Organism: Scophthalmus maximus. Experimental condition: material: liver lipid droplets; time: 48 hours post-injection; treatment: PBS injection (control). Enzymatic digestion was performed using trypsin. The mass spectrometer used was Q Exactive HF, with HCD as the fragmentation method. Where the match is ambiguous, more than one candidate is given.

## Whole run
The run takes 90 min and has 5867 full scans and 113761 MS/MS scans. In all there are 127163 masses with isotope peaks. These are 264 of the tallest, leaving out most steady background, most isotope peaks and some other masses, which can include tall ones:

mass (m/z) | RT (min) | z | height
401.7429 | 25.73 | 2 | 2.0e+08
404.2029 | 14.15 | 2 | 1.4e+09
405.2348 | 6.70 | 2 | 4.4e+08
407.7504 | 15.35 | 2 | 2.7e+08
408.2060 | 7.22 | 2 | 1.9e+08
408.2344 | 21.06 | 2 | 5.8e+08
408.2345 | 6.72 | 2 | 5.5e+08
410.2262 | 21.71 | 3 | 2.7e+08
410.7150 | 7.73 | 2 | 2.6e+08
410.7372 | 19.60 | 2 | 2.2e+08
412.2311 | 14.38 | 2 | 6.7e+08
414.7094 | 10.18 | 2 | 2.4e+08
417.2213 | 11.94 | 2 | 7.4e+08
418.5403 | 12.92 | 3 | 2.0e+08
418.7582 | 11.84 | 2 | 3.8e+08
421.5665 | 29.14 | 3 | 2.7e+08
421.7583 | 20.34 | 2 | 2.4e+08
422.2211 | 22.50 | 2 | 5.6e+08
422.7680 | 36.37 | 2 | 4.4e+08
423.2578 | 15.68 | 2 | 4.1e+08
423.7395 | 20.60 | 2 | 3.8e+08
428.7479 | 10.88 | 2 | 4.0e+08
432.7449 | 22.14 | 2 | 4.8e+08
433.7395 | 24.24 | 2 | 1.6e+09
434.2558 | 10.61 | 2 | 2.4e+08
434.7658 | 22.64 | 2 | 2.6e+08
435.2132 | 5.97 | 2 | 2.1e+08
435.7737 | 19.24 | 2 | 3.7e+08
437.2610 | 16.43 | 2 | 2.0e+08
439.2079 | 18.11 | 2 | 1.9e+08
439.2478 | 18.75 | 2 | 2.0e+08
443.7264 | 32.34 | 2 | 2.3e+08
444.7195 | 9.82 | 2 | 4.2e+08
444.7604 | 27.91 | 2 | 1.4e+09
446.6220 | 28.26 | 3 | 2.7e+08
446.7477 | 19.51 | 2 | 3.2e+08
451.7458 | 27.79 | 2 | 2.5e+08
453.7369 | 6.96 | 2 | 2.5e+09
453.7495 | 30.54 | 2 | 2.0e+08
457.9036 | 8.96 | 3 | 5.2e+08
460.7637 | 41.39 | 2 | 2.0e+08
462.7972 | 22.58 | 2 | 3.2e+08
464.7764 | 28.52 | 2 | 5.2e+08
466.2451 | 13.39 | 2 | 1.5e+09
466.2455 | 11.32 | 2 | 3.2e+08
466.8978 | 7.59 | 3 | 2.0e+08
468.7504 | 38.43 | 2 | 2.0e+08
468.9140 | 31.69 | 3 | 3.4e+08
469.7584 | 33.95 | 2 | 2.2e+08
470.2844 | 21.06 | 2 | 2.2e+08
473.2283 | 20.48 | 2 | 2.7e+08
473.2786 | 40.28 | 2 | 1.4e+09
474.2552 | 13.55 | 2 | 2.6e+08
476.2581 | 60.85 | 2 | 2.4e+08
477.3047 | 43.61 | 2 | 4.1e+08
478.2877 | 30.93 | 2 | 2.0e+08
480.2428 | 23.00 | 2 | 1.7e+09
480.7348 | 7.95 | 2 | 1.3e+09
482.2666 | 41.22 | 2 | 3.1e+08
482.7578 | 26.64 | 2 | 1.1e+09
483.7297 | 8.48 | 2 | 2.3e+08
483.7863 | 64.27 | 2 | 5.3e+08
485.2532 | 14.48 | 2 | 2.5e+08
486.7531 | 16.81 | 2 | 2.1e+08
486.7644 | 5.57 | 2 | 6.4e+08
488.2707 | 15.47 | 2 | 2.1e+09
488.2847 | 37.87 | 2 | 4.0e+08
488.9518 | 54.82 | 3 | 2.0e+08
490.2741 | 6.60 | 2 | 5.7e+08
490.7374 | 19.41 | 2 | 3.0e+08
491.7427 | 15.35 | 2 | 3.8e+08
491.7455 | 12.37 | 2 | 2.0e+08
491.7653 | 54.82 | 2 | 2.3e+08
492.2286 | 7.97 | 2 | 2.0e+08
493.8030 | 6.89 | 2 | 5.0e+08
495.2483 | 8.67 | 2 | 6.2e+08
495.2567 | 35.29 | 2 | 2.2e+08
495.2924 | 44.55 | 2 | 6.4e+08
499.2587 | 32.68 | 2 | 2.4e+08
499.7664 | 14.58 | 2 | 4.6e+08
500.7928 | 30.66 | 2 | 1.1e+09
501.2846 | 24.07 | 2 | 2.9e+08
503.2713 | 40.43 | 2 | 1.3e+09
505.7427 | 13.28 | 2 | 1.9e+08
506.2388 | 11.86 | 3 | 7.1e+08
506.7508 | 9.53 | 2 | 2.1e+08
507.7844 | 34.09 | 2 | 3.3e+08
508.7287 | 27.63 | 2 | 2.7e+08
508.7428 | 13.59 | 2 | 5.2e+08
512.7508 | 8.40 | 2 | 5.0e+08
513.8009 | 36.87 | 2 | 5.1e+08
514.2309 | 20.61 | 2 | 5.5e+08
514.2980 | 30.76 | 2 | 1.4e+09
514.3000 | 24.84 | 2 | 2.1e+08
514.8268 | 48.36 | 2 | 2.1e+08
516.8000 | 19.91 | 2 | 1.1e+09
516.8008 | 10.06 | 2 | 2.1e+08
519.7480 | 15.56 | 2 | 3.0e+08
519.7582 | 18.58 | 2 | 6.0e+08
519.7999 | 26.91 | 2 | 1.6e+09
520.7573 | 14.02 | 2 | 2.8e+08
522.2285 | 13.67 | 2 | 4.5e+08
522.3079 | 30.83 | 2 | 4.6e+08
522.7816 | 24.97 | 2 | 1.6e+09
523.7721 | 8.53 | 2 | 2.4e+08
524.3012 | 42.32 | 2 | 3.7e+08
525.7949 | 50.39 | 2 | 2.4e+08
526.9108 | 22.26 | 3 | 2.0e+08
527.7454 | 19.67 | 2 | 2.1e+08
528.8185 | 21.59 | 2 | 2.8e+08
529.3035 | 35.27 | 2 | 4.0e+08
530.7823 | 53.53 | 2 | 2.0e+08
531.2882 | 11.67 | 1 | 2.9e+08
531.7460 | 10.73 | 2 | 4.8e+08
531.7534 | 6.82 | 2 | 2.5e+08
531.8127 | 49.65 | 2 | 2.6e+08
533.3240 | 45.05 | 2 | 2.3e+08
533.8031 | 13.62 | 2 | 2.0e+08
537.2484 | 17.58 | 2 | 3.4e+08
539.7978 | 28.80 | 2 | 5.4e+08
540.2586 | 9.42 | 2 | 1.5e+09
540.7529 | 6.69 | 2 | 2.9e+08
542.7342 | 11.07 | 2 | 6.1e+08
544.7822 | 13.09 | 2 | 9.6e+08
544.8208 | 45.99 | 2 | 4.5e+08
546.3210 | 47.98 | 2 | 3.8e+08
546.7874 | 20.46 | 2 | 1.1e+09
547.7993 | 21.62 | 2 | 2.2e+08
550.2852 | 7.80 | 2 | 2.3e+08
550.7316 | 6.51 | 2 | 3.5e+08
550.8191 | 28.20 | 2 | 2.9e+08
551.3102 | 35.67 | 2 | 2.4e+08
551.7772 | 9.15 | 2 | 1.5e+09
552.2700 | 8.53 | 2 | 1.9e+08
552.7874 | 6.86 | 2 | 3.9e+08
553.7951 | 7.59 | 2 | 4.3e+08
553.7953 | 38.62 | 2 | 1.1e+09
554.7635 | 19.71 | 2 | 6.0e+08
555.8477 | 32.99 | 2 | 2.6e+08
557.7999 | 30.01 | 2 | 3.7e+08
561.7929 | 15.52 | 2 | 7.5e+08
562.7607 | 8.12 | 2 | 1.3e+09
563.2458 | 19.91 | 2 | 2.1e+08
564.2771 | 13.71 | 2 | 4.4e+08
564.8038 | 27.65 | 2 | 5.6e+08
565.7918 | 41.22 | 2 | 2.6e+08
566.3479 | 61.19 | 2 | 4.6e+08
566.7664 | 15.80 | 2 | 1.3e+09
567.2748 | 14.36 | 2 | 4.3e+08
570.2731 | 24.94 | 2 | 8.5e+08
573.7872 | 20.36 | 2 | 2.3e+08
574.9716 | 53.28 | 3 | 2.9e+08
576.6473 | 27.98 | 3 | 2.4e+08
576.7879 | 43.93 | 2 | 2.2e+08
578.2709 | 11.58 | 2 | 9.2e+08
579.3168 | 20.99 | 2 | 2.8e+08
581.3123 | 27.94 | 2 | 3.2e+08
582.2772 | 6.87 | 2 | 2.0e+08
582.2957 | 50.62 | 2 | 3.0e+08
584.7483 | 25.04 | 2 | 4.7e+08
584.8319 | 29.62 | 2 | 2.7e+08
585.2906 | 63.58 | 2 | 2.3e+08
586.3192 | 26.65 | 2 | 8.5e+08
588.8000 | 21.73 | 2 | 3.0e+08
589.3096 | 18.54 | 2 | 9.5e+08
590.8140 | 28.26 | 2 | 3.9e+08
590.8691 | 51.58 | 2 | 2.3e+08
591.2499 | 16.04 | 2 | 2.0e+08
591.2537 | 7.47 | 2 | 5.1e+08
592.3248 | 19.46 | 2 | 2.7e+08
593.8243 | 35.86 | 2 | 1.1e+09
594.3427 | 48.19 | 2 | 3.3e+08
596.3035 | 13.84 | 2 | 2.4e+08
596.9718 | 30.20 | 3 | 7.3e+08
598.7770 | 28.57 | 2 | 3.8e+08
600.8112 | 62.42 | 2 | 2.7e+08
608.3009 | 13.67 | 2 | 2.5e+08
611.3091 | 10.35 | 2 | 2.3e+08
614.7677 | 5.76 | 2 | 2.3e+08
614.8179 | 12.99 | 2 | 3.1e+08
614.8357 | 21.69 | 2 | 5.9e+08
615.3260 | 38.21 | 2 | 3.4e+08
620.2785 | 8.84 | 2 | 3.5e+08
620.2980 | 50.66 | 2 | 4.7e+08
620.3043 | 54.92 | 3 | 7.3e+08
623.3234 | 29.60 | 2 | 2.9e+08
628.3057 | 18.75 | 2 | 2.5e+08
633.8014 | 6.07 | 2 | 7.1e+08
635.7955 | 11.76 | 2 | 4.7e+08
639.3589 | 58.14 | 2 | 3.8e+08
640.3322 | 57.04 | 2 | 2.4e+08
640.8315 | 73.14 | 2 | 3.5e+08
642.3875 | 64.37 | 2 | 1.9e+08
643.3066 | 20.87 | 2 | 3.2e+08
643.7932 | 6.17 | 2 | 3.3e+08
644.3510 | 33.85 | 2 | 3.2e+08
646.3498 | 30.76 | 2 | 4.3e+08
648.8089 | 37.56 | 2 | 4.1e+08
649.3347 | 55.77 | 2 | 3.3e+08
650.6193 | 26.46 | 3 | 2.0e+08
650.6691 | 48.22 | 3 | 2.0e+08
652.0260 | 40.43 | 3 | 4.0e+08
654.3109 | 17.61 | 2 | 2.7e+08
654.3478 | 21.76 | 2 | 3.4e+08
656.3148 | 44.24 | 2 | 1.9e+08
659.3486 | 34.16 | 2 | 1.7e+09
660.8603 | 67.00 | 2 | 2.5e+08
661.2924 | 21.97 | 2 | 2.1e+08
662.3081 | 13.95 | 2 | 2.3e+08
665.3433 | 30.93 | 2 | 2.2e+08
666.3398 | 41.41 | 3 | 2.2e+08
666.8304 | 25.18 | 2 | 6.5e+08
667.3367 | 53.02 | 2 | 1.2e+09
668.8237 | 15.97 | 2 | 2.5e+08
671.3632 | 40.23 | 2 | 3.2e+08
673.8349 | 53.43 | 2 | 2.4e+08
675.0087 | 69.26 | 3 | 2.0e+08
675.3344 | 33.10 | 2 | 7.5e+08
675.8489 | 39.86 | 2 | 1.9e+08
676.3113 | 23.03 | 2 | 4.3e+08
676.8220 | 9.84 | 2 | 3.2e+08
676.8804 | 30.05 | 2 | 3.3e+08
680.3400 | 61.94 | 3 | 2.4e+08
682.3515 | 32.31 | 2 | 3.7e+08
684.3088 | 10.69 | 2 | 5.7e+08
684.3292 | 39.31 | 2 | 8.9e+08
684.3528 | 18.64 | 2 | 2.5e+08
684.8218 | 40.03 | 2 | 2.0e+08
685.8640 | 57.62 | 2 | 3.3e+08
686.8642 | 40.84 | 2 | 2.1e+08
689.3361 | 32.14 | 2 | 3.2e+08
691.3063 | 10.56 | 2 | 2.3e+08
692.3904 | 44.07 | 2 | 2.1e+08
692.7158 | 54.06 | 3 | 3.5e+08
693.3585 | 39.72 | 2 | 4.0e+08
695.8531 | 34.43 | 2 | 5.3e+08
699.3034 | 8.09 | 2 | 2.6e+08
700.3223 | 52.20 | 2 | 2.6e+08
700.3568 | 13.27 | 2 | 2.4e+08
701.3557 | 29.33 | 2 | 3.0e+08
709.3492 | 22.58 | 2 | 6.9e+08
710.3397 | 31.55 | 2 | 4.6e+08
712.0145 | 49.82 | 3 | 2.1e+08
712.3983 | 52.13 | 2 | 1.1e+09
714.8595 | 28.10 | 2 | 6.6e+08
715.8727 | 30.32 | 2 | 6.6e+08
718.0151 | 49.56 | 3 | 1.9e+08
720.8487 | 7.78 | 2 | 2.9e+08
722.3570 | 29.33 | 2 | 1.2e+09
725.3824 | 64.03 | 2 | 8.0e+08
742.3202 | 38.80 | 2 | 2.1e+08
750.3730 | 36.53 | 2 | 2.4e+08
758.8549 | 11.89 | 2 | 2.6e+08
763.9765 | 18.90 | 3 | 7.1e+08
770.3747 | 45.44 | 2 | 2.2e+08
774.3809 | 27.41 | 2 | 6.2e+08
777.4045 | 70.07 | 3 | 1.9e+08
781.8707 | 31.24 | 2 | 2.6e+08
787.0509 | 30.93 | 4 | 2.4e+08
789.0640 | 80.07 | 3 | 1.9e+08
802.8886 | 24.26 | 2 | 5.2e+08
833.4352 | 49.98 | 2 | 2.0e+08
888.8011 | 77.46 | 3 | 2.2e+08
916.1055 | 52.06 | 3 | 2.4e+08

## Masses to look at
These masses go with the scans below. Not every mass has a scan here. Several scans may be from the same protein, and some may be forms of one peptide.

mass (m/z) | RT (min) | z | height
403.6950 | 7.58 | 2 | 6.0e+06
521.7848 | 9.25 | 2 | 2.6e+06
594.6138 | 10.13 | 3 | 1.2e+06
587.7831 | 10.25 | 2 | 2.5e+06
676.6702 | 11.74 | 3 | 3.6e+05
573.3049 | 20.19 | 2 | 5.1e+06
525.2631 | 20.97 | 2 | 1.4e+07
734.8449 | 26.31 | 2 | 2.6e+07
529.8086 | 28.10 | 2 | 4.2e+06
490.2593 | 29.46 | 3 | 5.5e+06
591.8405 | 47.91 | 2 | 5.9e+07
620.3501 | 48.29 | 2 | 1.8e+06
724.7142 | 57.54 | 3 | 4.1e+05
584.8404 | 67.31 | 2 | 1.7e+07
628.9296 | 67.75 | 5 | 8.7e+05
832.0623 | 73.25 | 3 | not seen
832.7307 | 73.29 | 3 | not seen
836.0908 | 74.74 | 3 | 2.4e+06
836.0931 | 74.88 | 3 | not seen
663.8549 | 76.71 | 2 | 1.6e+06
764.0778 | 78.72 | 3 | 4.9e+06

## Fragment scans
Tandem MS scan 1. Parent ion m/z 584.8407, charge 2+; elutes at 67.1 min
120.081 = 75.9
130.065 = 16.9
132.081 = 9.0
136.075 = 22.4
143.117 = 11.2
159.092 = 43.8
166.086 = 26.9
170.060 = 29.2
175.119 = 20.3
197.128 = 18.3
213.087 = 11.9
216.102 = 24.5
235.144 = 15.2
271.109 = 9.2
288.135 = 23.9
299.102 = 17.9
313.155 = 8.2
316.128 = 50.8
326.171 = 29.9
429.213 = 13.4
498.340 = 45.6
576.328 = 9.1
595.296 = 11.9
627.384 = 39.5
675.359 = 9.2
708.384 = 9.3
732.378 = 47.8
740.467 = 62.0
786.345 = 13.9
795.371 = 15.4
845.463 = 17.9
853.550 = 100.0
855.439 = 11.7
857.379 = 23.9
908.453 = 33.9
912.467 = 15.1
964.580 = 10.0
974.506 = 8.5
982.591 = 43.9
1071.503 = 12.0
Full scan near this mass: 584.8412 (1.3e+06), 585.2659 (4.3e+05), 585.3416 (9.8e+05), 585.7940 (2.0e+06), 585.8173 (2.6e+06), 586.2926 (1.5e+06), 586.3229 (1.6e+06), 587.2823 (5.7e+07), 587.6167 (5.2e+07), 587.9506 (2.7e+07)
Putative IDs:
#1 WELIEPLIR - 99%
Protein: Polypeptide N-acetylgalactosaminyltransferase (SMAX5B_008986, A0A2U9CK26)
What each peak is: 175.119 y1, 498.340 y4, 627.384 y5, 740.467 y6, 853.550 y7, 982.591 y8, 316.128 b2, 429.213 b3, 964.580 y8-H2O, 288.135 a2, 576.328 p-NH3++, 159.092 imm W

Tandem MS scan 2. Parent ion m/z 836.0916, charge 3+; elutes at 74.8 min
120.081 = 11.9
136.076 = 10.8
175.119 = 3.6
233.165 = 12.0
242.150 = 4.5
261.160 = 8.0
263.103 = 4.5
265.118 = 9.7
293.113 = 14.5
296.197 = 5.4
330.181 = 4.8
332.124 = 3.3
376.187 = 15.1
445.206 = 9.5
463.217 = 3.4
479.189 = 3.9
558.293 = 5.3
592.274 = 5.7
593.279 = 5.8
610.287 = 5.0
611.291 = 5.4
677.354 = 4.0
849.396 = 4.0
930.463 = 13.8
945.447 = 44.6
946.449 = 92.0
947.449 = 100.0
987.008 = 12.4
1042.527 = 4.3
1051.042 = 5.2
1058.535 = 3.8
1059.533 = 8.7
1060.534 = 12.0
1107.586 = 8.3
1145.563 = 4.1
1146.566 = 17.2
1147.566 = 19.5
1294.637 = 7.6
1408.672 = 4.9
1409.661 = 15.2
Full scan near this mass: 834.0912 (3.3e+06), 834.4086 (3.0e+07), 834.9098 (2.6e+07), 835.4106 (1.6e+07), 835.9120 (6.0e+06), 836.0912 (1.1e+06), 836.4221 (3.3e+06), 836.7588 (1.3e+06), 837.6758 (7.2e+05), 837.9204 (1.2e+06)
Putative IDs:
#1 YELQLSEALEAIADKDDVLQDK - 60%
#2 something else - 40%
Protein: SKICH domain-containing protein (calcoco2, A0A8D3ABH2), if the peptide is right
What each peak is: 1146.566 y10, 930.463 y17++, 987.008 y18++, 1051.042 y19++, 1107.586 y20++, 293.113 b2, 1042.527 y19-NH3++, 265.118 a2, 136.076 imm Y, 1147.566 y10 M+1

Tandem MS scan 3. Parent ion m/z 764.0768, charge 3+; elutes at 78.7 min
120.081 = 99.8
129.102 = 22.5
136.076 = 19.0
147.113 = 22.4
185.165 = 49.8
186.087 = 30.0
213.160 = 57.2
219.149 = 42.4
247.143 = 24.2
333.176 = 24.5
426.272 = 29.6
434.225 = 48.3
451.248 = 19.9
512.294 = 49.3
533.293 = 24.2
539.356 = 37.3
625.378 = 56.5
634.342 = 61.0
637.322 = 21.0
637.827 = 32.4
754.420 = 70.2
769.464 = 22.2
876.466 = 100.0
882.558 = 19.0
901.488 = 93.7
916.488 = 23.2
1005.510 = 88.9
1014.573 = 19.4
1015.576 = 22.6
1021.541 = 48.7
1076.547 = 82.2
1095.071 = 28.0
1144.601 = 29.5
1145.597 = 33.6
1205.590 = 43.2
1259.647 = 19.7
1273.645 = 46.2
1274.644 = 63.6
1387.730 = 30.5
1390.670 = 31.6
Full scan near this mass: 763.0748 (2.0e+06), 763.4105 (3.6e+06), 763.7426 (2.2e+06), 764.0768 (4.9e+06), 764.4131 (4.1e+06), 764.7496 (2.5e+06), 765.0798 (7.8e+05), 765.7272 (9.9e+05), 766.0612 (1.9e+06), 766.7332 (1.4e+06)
Putative IDs:
#1 VLVNIFTIGQEAELETVTGEK - 99%
Protein: Fatty acid-binding protein, liver (F2P81_014096, A0A2U9BTT2)
What each peak is: 147.113 y1, 333.176 y3, 434.225 y4, 533.293 y5, 634.342 y6, 876.466 y8, 1005.510 y9, 1076.547 y10, 1205.590 y11, 1390.670 y13, 213.160 b2, 426.272 b4, 539.356 b5, 129.102 y1-H2O, 769.464 b7-H2O, 185.165 a2, 186.087 internal GQ, 120.081 imm F
Likely also present: VFTDRPSLLDELFEISHIR/3 at m/z 763.07, with 247.143 b2, 512.294 y4, 625.378 y5, 754.420 y6, 901.488 y7, 916.488 b8, 1014.573 y8, 1144.601 b10, 1273.645 b11

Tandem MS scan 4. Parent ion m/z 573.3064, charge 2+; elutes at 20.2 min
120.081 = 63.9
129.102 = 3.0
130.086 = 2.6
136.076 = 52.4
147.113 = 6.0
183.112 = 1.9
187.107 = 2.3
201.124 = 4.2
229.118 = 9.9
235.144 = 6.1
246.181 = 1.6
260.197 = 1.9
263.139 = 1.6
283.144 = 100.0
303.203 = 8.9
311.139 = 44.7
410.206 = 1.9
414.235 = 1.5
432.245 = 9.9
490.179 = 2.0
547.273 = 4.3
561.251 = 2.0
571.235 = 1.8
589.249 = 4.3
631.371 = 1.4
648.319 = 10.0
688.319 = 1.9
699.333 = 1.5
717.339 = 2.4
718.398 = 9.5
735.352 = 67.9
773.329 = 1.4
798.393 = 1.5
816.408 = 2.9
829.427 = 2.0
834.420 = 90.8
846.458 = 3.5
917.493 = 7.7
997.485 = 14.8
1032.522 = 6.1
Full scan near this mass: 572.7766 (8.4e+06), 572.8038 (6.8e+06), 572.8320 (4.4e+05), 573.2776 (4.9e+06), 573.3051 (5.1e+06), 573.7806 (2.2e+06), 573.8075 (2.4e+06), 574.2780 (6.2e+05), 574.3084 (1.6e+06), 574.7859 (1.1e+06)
Putative IDs:
#1 LDAQSEEIIK - 90%
Protein: SKICH domain-containing protein (calcoco2, A0A8D3ABH2)
What each peak is: 147.113 y1, 260.197 y2, 631.371 y5, 718.398 y6, 846.458 y7, 917.493 y8, 1032.522 y9, 229.118 b2, 773.329 b7, 129.102 y1-H2O, 130.086 y1-NH3, 829.427 y7-NH3, 410.206 b4-H2O, 201.124 a2
Likely also present: FYVSTDEGVK/2 at m/z 572.78, with 246.181 y2, 303.203 y3, 311.139 b2, 432.245 y4, 547.273 y5, 648.319 y6, 735.352 y7, 834.420 y8, 997.485 y9

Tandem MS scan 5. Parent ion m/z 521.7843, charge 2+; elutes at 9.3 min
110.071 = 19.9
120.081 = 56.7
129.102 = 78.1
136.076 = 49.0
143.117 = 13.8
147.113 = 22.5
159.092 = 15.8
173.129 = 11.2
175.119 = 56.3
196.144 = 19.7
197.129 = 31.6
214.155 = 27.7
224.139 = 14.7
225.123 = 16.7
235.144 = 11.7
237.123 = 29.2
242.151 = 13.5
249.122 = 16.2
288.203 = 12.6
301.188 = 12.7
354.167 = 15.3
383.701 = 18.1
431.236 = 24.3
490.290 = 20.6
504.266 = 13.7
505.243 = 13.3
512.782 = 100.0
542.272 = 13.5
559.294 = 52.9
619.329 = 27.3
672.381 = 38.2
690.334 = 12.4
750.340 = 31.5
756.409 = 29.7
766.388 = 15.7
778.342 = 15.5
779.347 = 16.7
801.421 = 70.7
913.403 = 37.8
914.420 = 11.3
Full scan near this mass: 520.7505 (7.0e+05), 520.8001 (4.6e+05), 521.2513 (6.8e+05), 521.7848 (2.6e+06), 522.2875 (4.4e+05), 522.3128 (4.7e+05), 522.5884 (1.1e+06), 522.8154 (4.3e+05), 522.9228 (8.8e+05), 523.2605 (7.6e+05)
Putative IDs:
#1 QLEIQQQR - 95%
Protein: SKICH domain-containing protein (calcoco2, A0A8D3ABH2)
What each peak is: 175.119 y1, 431.236 y3, 559.294 y4, 672.381 y5, 801.421 y6, 242.151 b2, 542.272 y4-NH3, 224.139 b2-H2O, 225.123 b2-NH3, 354.167 b3-NH3, 214.155 a2, 512.782 p-H2O++

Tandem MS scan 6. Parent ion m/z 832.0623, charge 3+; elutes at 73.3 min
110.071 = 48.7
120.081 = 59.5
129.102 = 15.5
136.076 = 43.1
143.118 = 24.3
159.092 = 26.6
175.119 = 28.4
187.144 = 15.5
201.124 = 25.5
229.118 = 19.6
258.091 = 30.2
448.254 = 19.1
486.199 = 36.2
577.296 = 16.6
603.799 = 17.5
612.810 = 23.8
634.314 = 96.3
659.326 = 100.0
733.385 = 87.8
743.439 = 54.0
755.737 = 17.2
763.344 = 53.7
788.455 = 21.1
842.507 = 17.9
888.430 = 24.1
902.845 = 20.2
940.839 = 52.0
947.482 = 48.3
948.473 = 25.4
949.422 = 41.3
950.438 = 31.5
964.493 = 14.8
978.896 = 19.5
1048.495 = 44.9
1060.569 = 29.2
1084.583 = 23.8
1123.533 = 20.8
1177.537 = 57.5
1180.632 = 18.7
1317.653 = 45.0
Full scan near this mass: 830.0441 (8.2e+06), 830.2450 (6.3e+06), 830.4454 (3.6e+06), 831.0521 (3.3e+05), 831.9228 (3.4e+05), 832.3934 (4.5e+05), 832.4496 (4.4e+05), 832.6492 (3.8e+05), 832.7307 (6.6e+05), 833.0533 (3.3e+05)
Putative IDs:
#1 DYHTFVWVEPC(+57.02)LDVVGESVSR - 99%
Protein: SKICH domain-containing protein (calcoco2, A0A8D3ABH2)
What each peak is: 175.119 y1, 448.254 y4, 577.296 y5, 634.314 y6, 733.385 y7, 947.482 y9, 1060.569 y10, 1317.653 y12, 659.326 y12++, 763.344 b6, 949.422 b7, 1048.495 b8, 1177.537 b9, 950.438 b16-H2O++, 201.124 internal VE-CO, 229.118 internal VE, 258.091 internal PC(+57.02), 110.071 imm H, 120.081 imm F, 136.076 imm Y, 159.092 imm W

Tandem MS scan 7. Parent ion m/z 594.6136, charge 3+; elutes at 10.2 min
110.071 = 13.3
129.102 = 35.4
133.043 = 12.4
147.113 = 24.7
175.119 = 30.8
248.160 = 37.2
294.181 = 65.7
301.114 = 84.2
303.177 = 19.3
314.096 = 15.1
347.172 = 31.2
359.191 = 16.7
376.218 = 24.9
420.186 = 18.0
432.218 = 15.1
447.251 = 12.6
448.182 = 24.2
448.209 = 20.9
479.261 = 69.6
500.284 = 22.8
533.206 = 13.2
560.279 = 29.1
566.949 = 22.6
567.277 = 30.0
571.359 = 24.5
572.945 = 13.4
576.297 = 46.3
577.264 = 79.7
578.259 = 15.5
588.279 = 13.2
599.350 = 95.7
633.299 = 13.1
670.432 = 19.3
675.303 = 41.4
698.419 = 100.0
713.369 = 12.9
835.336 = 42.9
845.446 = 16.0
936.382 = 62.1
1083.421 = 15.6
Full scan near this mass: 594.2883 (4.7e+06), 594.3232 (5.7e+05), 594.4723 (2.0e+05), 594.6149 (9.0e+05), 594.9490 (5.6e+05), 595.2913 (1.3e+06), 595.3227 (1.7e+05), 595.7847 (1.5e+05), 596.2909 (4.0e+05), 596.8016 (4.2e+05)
Putative IDs:
#1 RLETVVM(+15.99)TC(+57.02)DQEQR via the M+1 peak - 99%
Protein: SKICH domain-containing protein (calcoco2, A0A8D3ABH2)
What each peak is: 175.119 y1, 303.177 y2, 432.218 y3, 560.279 y4, 675.303 y5, 835.336 y6, 936.382 y7, 1083.421 y8, 500.284 b4, 599.350 b5, 698.419 b6, 845.446 b7, 533.206 y8-H2O++, 571.359 a5, 572.945 p-CH4SO+++, 588.279 p-H2O+++, 133.043 imm C(cam)

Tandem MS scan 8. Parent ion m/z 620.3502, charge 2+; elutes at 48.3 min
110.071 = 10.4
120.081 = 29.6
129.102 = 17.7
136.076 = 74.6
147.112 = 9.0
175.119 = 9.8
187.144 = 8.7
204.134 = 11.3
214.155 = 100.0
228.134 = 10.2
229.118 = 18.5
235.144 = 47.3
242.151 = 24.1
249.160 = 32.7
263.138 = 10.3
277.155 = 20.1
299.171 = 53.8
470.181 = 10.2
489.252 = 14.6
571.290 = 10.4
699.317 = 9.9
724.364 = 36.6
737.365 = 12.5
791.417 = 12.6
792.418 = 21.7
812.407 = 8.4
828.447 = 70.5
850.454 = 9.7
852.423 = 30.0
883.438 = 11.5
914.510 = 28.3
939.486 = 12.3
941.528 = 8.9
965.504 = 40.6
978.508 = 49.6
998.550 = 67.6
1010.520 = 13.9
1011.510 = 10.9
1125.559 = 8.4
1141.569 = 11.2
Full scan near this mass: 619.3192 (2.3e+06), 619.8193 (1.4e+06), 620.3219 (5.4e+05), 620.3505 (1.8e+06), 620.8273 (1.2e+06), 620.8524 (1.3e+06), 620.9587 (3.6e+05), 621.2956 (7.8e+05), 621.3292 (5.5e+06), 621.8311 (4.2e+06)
Putative IDs:
#1 (+57.02)-AIGLPDDLIQK - 30%
#2 something else - 70%
Protein: Fatty acid-binding protein, liver (F2P81_014096, A0A2U9BTT2), if the peptide is right
What each peak is: 147.112 y1, 828.447 y7, 941.528 y8, 998.550 y9, 242.151 b2, 299.171 b3, 129.102 y1-H2O, 214.155 a2

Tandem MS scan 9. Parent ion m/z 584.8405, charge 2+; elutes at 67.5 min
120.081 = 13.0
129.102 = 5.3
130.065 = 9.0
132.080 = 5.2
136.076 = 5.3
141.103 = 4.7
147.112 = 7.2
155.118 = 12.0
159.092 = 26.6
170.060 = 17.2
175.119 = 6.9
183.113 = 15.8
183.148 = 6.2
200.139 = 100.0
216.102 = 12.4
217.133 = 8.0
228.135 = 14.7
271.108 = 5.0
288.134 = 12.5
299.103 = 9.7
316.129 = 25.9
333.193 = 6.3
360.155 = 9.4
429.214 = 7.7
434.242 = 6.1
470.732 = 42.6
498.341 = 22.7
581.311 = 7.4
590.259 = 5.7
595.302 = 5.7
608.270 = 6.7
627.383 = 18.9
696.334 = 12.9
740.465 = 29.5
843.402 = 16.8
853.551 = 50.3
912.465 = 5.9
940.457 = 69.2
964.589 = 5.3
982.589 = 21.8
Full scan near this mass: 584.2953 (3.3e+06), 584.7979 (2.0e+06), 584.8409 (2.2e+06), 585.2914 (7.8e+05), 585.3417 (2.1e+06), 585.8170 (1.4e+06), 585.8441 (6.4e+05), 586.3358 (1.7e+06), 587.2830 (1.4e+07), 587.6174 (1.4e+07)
Same precursor as scan 1 and at about the same time. The peaks in common include that scan's b2, b3, y1, y4, y5, y6, y7 and y8.
Putative IDs:
#1 WELIEPLIR - 99%
Protein: Polypeptide N-acetylgalactosaminyltransferase (SMAX5B_008986, A0A2U9CK26)
What each peak is: 175.119 y1, 498.341 y4, 627.383 y5, 740.465 y6, 853.551 y7, 982.589 y8, 316.129 b2, 429.214 b3, 964.589 y8-H2O, 288.134 a2, 159.092 imm W
Likely also present: NLPFDFTWK/2 at m/z 584.30, with 147.112 y1, 228.135 b2, 333.193 y2, 434.242 y3, 581.311 y4, 696.334 y5, 843.402 y6, 940.457 y7

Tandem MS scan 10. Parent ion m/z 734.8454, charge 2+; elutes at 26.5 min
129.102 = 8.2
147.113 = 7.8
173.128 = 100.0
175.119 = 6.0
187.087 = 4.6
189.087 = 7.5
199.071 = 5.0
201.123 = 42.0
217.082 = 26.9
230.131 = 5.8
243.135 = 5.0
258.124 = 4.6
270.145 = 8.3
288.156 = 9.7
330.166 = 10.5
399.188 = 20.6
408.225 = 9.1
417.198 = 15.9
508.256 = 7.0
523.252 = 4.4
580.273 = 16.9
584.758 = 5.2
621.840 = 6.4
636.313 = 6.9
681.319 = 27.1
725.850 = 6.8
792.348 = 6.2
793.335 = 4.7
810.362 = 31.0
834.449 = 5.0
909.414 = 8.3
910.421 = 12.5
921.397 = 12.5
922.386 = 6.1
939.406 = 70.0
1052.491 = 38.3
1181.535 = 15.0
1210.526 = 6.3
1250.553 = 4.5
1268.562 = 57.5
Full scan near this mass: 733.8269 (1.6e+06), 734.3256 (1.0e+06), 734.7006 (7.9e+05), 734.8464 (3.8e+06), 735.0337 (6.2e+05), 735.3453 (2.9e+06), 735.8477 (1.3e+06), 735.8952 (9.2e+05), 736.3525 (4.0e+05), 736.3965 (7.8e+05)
Putative IDs:
#1 SISEIEETGDNFK - 99%
Protein: Fatty acid-binding protein, liver (F2P81_014096, A0A2U9BTT2)
What each peak is: 147.113 y1, 408.225 y3, 523.252 y4, 580.273 y5, 681.319 y6, 810.362 y7, 939.406 y8, 1052.491 y9, 1181.535 y10, 1268.562 y11, 201.123 b2, 288.156 b3, 417.198 b4, 129.102 y1-H2O, 792.348 y7-H2O, 793.335 y7-NH3, 921.397 y8-H2O, 922.386 y8-NH3, 1250.553 y11-H2O, 270.145 b3-H2O, 399.188 b4-H2O, 173.128 a2, 189.087 internal SE-CO, 199.071 internal SE-H2O, 217.082 internal SE, 243.135 internal EI, 330.166 internal ISE

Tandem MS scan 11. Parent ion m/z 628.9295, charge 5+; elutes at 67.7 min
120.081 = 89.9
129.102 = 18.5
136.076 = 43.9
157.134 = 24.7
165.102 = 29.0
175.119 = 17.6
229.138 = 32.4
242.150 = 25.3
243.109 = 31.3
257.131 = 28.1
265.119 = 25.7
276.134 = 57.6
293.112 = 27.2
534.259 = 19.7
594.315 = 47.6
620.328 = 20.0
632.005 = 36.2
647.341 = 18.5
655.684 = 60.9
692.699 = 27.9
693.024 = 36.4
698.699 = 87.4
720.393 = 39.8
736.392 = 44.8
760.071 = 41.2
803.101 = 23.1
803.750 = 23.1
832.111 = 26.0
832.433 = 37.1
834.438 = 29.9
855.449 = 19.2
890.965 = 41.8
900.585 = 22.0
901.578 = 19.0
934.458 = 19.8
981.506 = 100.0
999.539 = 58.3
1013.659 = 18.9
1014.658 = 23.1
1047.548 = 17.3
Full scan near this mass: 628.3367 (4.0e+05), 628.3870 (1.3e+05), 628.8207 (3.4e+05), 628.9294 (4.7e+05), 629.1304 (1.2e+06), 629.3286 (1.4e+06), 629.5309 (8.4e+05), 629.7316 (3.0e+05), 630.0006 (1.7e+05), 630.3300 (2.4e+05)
Putative IDs:
#1 YELQLSEALEAIADKDDVLQDKEHVLR - 90%
Protein: SKICH domain-containing protein (calcoco2, A0A8D3ABH2)
What each peak is: 175.119 y1, 855.449 y14++, 890.965 y15++, 594.315 y15+++, 632.005 y16+++, 655.684 y17+++, 698.699 y18+++, 736.392 y19+++, 760.071 y20+++, 803.101 y21+++, 832.111 y22+++, 293.112 b2, 534.259 b4, 647.341 b5, 934.458 b8, 1047.548 b9, 265.119 a2, 242.150 internal LQ, 136.076 imm Y

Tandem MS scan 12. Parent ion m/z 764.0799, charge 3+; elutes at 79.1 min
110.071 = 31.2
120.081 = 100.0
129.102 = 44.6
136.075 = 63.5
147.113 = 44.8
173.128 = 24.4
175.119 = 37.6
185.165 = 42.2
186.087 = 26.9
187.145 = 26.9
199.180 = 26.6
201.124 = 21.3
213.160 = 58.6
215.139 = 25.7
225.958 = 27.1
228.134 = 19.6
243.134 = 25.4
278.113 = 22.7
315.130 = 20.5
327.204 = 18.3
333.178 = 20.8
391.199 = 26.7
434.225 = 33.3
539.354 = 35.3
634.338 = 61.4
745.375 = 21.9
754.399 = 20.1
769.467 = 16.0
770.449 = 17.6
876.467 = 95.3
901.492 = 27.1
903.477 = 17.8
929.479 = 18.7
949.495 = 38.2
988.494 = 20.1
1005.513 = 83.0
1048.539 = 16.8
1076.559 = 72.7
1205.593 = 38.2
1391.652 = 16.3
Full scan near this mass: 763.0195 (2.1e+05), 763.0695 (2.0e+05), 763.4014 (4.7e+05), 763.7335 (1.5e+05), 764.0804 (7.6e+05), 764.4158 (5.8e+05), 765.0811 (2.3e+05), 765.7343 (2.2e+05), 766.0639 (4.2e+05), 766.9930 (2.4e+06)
The same precursor as scan 3 and at about the same time. Shared peaks include that scan's y1, y3, y4, y6, y8, y9, y10 and y11.
Putative IDs:
#1 VLVNIFTIGQEAELETVTGEK - 99%
Protein: Fatty acid-binding protein, liver (F2P81_014096, A0A2U9BTT2)
What each peak is: 147.113 y1, 333.178 y3, 434.225 y4, 634.338 y6, 876.467 y8, 1005.513 y9, 1076.559 y10, 1205.593 y11, 213.160 b2, 539.354 b5, 129.102 y1-H2O, 745.375 y7-H2O, 988.494 y9-NH3, 769.467 b7-H2O, 770.449 b7-NH3, 185.165 a2, 173.128 internal TV-CO, 186.087 internal GQ, 187.145 internal TI-CO, 201.124 internal TV, 215.139 internal TI, 228.134 internal NI, 243.134 internal EL, 315.130 internal GQE, 327.204 internal LVN, 120.081 imm F

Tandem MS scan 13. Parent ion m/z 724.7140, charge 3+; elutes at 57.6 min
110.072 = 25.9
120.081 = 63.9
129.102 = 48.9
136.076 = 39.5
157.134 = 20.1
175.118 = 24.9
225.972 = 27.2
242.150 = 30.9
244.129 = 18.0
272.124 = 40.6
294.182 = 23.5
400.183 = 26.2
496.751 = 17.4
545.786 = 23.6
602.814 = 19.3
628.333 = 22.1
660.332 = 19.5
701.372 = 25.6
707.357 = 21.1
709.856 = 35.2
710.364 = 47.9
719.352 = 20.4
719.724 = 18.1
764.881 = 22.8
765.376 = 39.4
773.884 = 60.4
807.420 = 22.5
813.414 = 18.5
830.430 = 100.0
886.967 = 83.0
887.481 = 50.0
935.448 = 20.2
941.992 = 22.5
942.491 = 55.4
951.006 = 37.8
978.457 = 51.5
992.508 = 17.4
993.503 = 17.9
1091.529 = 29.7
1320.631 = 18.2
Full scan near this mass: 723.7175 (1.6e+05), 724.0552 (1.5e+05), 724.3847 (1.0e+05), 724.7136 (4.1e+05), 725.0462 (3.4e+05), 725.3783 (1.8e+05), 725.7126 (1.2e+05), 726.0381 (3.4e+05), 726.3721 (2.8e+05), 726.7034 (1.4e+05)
Putative IDs:
#1 DGVQLLQVDLLSSEKENER - 90%
Protein: SKICH domain-containing protein (calcoco2, A0A8D3ABH2)
What each peak is: 175.118 y1, 978.457 y8, 1091.529 y9, 602.814 y10++, 660.332 y11++, 709.856 y12++, 773.884 y13++, 830.430 y14++, 886.967 y15++, 951.006 y16++, 272.124 b3, 400.183 b4, 764.881 y13-H2O++, 765.376 y13-NH3++, 941.992 y16-H2O++, 942.491 y16-NH3++, 244.129 a3, 242.150 internal QL, 710.364 y12++ M+1

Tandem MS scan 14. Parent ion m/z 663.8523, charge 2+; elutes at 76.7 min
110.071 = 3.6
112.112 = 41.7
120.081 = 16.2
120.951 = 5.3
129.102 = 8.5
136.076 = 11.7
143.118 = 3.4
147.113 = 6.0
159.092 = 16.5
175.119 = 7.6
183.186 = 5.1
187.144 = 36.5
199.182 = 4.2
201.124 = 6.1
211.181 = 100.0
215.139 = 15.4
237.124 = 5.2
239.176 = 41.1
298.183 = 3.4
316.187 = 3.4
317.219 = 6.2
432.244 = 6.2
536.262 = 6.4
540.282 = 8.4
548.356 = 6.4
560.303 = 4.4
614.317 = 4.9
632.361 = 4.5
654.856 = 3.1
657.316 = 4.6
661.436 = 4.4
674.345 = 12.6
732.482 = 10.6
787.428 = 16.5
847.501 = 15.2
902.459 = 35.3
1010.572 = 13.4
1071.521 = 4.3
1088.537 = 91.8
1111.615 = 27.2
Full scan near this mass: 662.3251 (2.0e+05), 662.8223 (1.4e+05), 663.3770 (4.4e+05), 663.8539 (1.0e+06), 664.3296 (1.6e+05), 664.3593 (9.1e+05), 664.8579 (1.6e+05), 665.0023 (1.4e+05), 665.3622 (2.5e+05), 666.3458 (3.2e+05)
Putative IDs: unknown
A peptide near this m/z would explain some peaks: TLTYDALLLFR/2 at m/z 663.38, with 175.119 y1, 215.139 b2, 316.187 b3, 548.356 y4, 661.436 y5, 732.482 y6, 847.501 y7, 1010.572 y8, 1111.615 y9

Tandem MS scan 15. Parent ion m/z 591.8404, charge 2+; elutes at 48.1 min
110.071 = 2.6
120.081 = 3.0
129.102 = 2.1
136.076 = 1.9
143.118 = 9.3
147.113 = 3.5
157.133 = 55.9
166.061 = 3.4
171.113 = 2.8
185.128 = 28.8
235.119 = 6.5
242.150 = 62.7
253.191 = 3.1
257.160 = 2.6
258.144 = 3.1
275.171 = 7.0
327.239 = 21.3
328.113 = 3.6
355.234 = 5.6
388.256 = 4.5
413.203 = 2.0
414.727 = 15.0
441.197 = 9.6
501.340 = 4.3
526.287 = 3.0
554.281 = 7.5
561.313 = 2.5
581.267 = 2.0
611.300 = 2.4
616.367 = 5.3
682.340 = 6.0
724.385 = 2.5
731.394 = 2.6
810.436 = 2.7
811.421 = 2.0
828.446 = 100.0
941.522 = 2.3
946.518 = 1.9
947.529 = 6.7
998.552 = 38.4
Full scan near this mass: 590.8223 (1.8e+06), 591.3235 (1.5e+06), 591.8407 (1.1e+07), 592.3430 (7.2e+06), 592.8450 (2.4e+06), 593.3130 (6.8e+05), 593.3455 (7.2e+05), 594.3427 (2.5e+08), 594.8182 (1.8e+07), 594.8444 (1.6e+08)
Putative IDs:
#1 AIGLPDDLIQK - 99%
Protein: Fatty acid-binding protein, liver (F2P81_014096, A0A2U9BTT2)
What each peak is: 147.113 y1, 275.171 y2, 388.256 y3, 501.340 y4, 616.367 y5, 731.394 y6, 828.446 y7, 414.727 y7++, 941.522 y8, 998.552 y9, 185.128 b2, 242.150 b3, 355.234 b4, 682.340 b7, 129.102 y1-H2O, 257.160 y2-H2O, 258.144 y2-NH3, 810.436 y7-H2O, 811.421 y7-NH3, 157.133 a2, 327.239 a4, 143.118 internal IG-CO, 171.113 internal IG, 328.113 internal PDD, 441.197 internal LPDD, 554.281 internal PDDLI

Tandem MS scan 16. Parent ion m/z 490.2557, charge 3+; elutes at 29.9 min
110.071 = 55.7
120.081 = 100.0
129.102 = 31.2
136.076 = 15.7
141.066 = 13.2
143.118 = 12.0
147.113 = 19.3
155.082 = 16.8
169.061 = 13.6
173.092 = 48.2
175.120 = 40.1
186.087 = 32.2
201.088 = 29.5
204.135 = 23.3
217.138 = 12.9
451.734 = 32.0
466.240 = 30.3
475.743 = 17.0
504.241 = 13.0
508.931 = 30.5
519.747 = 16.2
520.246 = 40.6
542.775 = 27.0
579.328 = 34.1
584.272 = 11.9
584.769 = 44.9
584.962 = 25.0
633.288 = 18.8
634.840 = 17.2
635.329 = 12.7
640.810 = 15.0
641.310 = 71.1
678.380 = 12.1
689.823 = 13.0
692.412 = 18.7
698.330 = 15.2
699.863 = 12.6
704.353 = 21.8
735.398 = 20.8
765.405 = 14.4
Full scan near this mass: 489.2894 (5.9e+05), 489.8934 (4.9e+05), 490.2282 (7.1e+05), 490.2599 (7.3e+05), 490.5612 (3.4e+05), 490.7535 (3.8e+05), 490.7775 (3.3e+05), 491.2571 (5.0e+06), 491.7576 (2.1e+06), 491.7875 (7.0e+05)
Putative IDs:
#1 AEALHEELMQIGK - 90%
Protein: SKICH domain-containing protein (calcoco2, A0A8D3ABH2)
What each peak is: 147.113 y1, 204.135 y2, 542.775 y9++, 634.840 y11++, 201.088 b2, 129.102 y1-H2O, 173.092 a2, 110.071 imm H

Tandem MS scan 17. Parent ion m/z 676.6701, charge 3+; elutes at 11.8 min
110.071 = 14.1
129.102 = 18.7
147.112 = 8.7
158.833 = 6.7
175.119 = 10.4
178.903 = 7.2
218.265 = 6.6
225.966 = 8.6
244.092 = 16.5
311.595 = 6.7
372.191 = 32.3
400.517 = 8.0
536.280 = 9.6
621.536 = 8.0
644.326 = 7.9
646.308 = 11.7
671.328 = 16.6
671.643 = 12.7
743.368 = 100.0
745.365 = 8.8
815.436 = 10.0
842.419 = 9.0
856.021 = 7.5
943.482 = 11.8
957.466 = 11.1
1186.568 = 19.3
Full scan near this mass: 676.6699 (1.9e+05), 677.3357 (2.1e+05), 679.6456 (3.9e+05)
Putative IDs:
#1 KLSQQETQQDVPDDQLR - 90%
Protein: SKICH domain-containing protein (calcoco2, A0A8D3ABH2)
What each peak is: 175.119 y1, 646.308 y5, 743.368 y6, 372.191 y6++, 957.466 y8, 815.436 b7, 943.482 b8, 536.280 b9++, 1186.568 b10, 244.092 internal QD

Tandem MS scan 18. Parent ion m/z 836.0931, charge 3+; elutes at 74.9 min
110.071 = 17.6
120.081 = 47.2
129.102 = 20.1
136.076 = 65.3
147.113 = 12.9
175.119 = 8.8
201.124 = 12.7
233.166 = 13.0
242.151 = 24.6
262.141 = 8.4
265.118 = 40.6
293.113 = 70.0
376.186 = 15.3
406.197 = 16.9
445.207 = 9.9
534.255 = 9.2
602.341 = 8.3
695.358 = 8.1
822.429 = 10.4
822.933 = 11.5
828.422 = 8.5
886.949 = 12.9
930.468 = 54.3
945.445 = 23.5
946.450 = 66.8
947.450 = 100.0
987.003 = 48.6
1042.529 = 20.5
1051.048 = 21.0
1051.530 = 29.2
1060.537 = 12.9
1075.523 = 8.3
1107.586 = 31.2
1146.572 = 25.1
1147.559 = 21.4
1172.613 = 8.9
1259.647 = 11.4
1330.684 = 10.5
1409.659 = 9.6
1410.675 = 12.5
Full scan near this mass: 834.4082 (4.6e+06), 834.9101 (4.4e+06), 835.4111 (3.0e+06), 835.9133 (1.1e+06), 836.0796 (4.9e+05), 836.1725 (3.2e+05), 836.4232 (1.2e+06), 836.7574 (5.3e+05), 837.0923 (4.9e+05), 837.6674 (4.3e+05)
Putative IDs:
#1 YELQLSEALEAIADKDDVLQDK - 99%
Protein: SKICH domain-containing protein (calcoco2, A0A8D3ABH2)
What each peak is: 147.113 y1, 262.141 y2, 602.341 y5, 1075.523 y9, 1146.572 y10, 1259.647 y11, 1330.684 y12, 822.429 y15++, 886.949 y16++, 930.468 y17++, 987.003 y18++, 1051.048 y19++, 1107.586 y20++, 293.113 b2, 406.197 b3, 534.255 b4, 129.102 y1-H2O, 1042.529 y19-NH3++, 265.118 a2, 201.124 internal LS, 242.151 internal LQ, 136.076 imm Y, 822.933 y15++ M+1

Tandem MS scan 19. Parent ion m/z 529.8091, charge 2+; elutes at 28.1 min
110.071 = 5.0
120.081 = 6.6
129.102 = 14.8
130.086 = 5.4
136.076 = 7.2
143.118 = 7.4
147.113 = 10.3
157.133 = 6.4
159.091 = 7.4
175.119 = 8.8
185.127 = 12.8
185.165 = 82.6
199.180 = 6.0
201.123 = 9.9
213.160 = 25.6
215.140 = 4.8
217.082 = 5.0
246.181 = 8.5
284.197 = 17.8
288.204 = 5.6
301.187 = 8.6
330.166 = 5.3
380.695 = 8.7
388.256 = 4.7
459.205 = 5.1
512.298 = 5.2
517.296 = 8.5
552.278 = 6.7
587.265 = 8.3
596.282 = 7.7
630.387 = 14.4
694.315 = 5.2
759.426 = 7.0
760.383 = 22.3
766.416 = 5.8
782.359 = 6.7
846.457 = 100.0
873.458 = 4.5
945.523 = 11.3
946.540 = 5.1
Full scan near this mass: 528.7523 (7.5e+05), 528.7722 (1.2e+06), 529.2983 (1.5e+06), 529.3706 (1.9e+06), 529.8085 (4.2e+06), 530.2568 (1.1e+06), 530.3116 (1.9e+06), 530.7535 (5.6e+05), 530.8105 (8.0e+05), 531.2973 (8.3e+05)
Putative IDs:
#1 LVSELEQIK - 99%
Protein: SKICH domain-containing protein (calcoco2, A0A8D3ABH2)
What each peak is: 147.113 y1, 388.256 y3, 517.296 y4, 630.387 y5, 759.426 y6, 846.457 y7, 945.523 y8, 213.160 b2, 129.102 y1-H2O, 130.086 y1-NH3, 185.165 a2, 217.082 internal SE, 330.166 internal SEL

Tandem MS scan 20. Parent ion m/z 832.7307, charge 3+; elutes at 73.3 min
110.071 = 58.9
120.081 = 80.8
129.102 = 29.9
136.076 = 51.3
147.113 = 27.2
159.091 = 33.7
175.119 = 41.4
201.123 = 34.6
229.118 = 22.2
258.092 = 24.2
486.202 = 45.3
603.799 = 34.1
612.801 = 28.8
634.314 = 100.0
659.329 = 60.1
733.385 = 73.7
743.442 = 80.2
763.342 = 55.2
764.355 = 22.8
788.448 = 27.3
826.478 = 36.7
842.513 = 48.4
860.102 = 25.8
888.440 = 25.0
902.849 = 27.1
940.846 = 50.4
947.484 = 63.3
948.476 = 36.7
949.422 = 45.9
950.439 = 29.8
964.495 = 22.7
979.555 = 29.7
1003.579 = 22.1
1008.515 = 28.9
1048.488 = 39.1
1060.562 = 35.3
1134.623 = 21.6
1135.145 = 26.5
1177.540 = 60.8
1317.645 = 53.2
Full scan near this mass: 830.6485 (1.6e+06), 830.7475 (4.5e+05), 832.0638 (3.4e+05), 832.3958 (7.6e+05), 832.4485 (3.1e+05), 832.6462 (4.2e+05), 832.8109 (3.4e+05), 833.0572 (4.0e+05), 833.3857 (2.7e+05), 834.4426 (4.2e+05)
Putative IDs:
#1 DYHTFVWVEPC(+57.02)LDVVGESVSR via the M+2 peak - 90%
Protein: SKICH domain-containing protein (calcoco2, A0A8D3ABH2)
What each peak is: 175.119 y1, 634.314 y6, 733.385 y7, 947.484 y9, 1060.562 y10, 1317.645 y12, 659.329 y12++, 763.342 b6, 949.422 b7, 1048.488 b8, 1177.540 b9, 950.439 b16-H2O++, 201.123 internal VE-CO, 229.118 internal VE, 258.092 internal PC(+57.02), 486.202 internal VEPC(+57.02), 110.071 imm H, 120.081 imm F, 136.076 imm Y, 159.091 imm W

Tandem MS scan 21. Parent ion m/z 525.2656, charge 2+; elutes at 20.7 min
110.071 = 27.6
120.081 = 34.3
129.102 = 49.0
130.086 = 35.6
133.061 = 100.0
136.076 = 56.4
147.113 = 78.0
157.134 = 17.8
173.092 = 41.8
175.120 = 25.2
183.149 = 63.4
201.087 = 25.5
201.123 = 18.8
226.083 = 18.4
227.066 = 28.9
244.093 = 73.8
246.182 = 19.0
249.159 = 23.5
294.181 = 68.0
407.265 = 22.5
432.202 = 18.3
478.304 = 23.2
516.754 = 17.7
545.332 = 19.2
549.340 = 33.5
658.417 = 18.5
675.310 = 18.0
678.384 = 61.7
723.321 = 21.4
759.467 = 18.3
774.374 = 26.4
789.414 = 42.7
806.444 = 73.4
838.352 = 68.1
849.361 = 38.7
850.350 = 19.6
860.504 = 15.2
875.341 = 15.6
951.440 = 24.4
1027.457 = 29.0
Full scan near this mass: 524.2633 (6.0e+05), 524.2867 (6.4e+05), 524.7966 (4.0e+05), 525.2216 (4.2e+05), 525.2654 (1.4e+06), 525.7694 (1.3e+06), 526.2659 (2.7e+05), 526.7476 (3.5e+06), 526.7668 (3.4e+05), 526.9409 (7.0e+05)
Putative IDs:
#1 DQQEAAIFK - 99%
Protein: SKICH domain-containing protein (calcoco2, A0A8D3ABH2)
What each peak is: 147.113 y1, 294.181 y2, 407.265 y3, 478.304 y4, 549.340 y5, 678.384 y6, 806.444 y7, 244.093 b2, 129.102 y1-H2O, 130.086 y1-NH3, 789.414 y7-NH3, 226.083 b2-H2O, 227.066 b2-NH3, 516.754 p-NH3++, 173.092 internal EA-CO, 201.087 internal EA, 120.081 imm F

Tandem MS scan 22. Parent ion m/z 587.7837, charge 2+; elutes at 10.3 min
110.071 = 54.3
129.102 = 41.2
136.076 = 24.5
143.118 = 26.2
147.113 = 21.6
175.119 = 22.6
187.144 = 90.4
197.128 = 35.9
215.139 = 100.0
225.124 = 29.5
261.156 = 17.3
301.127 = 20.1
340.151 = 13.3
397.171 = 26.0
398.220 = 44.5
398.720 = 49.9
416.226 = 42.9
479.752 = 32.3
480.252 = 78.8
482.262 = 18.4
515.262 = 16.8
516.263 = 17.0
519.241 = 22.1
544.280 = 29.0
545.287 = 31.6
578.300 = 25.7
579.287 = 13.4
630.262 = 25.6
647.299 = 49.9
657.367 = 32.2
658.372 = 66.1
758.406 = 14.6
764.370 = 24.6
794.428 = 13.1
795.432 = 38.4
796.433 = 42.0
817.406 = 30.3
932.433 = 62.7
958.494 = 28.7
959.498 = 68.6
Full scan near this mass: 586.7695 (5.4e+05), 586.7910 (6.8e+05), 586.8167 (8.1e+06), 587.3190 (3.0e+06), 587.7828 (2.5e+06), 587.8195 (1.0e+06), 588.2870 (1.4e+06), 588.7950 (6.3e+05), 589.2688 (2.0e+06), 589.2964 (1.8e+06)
Putative IDs:
#1 ELDGIQEENK - 99%
Protein: SKICH domain-containing protein (calcoco2, A0A8D3ABH2)
What each peak is: 147.113 y1, 261.156 y2, 519.241 y4, 647.299 y5, 817.406 y7, 932.433 y8, 129.102 y1-H2O, 225.124 b2-H2O, 340.151 b3-H2O, 397.171 b4-H2O, 215.139 a2
Likely also present: TIYHLQPSGR/2 at m/z 586.31, with 175.119 y1, 416.226 y4, 515.262 b4, 544.280 y5, 657.367 y6, 794.428 y7

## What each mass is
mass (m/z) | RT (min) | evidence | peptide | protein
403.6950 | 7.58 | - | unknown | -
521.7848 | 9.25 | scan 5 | QLEIQQQR | calcoco2
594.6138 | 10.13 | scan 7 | RLETVVM(+15.99)TC(+57.02)DQEQR via the M+1 peak | calcoco2
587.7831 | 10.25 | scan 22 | ELDGIQEENK | calcoco2
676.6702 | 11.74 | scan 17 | KLSQQETQQDVPDDQLR | calcoco2
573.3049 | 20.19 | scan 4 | LDAQSEEIIK | calcoco2
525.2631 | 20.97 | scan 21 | DQQEAAIFK | calcoco2
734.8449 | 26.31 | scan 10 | SISEIEETGDNFK | Fatty acid-binding protein, liver (A0A2U9BTT2)
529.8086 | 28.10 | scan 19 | LVSELEQIK | calcoco2
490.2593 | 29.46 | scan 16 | AEALHEELMQIGK | calcoco2
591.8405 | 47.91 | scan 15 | AIGLPDDLIQK | Fatty acid-binding protein, liver (A0A2U9BTT2)
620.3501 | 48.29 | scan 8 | (+57.02)-AIGLPDDLIQK (only a guess) | Fatty acid-binding protein, liver (A0A2U9BTT2), if the peptide is right
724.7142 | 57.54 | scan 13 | DGVQLLQVDLLSSEKENER | calcoco2
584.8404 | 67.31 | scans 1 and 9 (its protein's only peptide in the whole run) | WELIEPLIR | Polypeptide N-acetylgalactosaminyltransferase (A0A2U9CK26) (rests on one peptide)
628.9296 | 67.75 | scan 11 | YELQLSEALEAIADKDDVLQDKEHVLR | calcoco2
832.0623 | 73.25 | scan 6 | DYHTFVWVEPC(+57.02)LDVVGESVSR | calcoco2
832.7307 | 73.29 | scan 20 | DYHTFVWVEPC(+57.02)LDVVGESVSR via the M+2 peak | calcoco2
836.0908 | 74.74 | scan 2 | YELQLSEALEAIADKDDVLQDK (uncertain) | calcoco2, if the peptide is right
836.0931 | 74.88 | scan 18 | YELQLSEALEAIADKDDVLQDK | calcoco2
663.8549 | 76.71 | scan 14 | unknown | -
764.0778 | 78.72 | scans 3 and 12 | VLVNIFTIGQEAELETVTGEK | Fatty acid-binding protein, liver (A0A2U9BTT2)

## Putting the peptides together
- Scans 3, 10, 12 and 15: 3 peptides of Fatty acid-binding protein, liver (F2P81_014096, A0A2U9BTT2). These scans cover residues 21-31, 37-49 and 58-78 of its 127 residues. Scan 8 may belong here too.
- Scans 4, 5, 6, 7, 11, 13, 16, 17, 18, 19, 20, 21 and 22: 12 peptides of SKICH domain-containing protein (calcoco2, A0A8D3ABH2). These scans cover residues 60-80, 163-172, 181-189, 202-210, 241-248, 290-299, 316-334, 362-378, 409-435 and 440-466 of its 605 residues. Scan 2 may belong here too.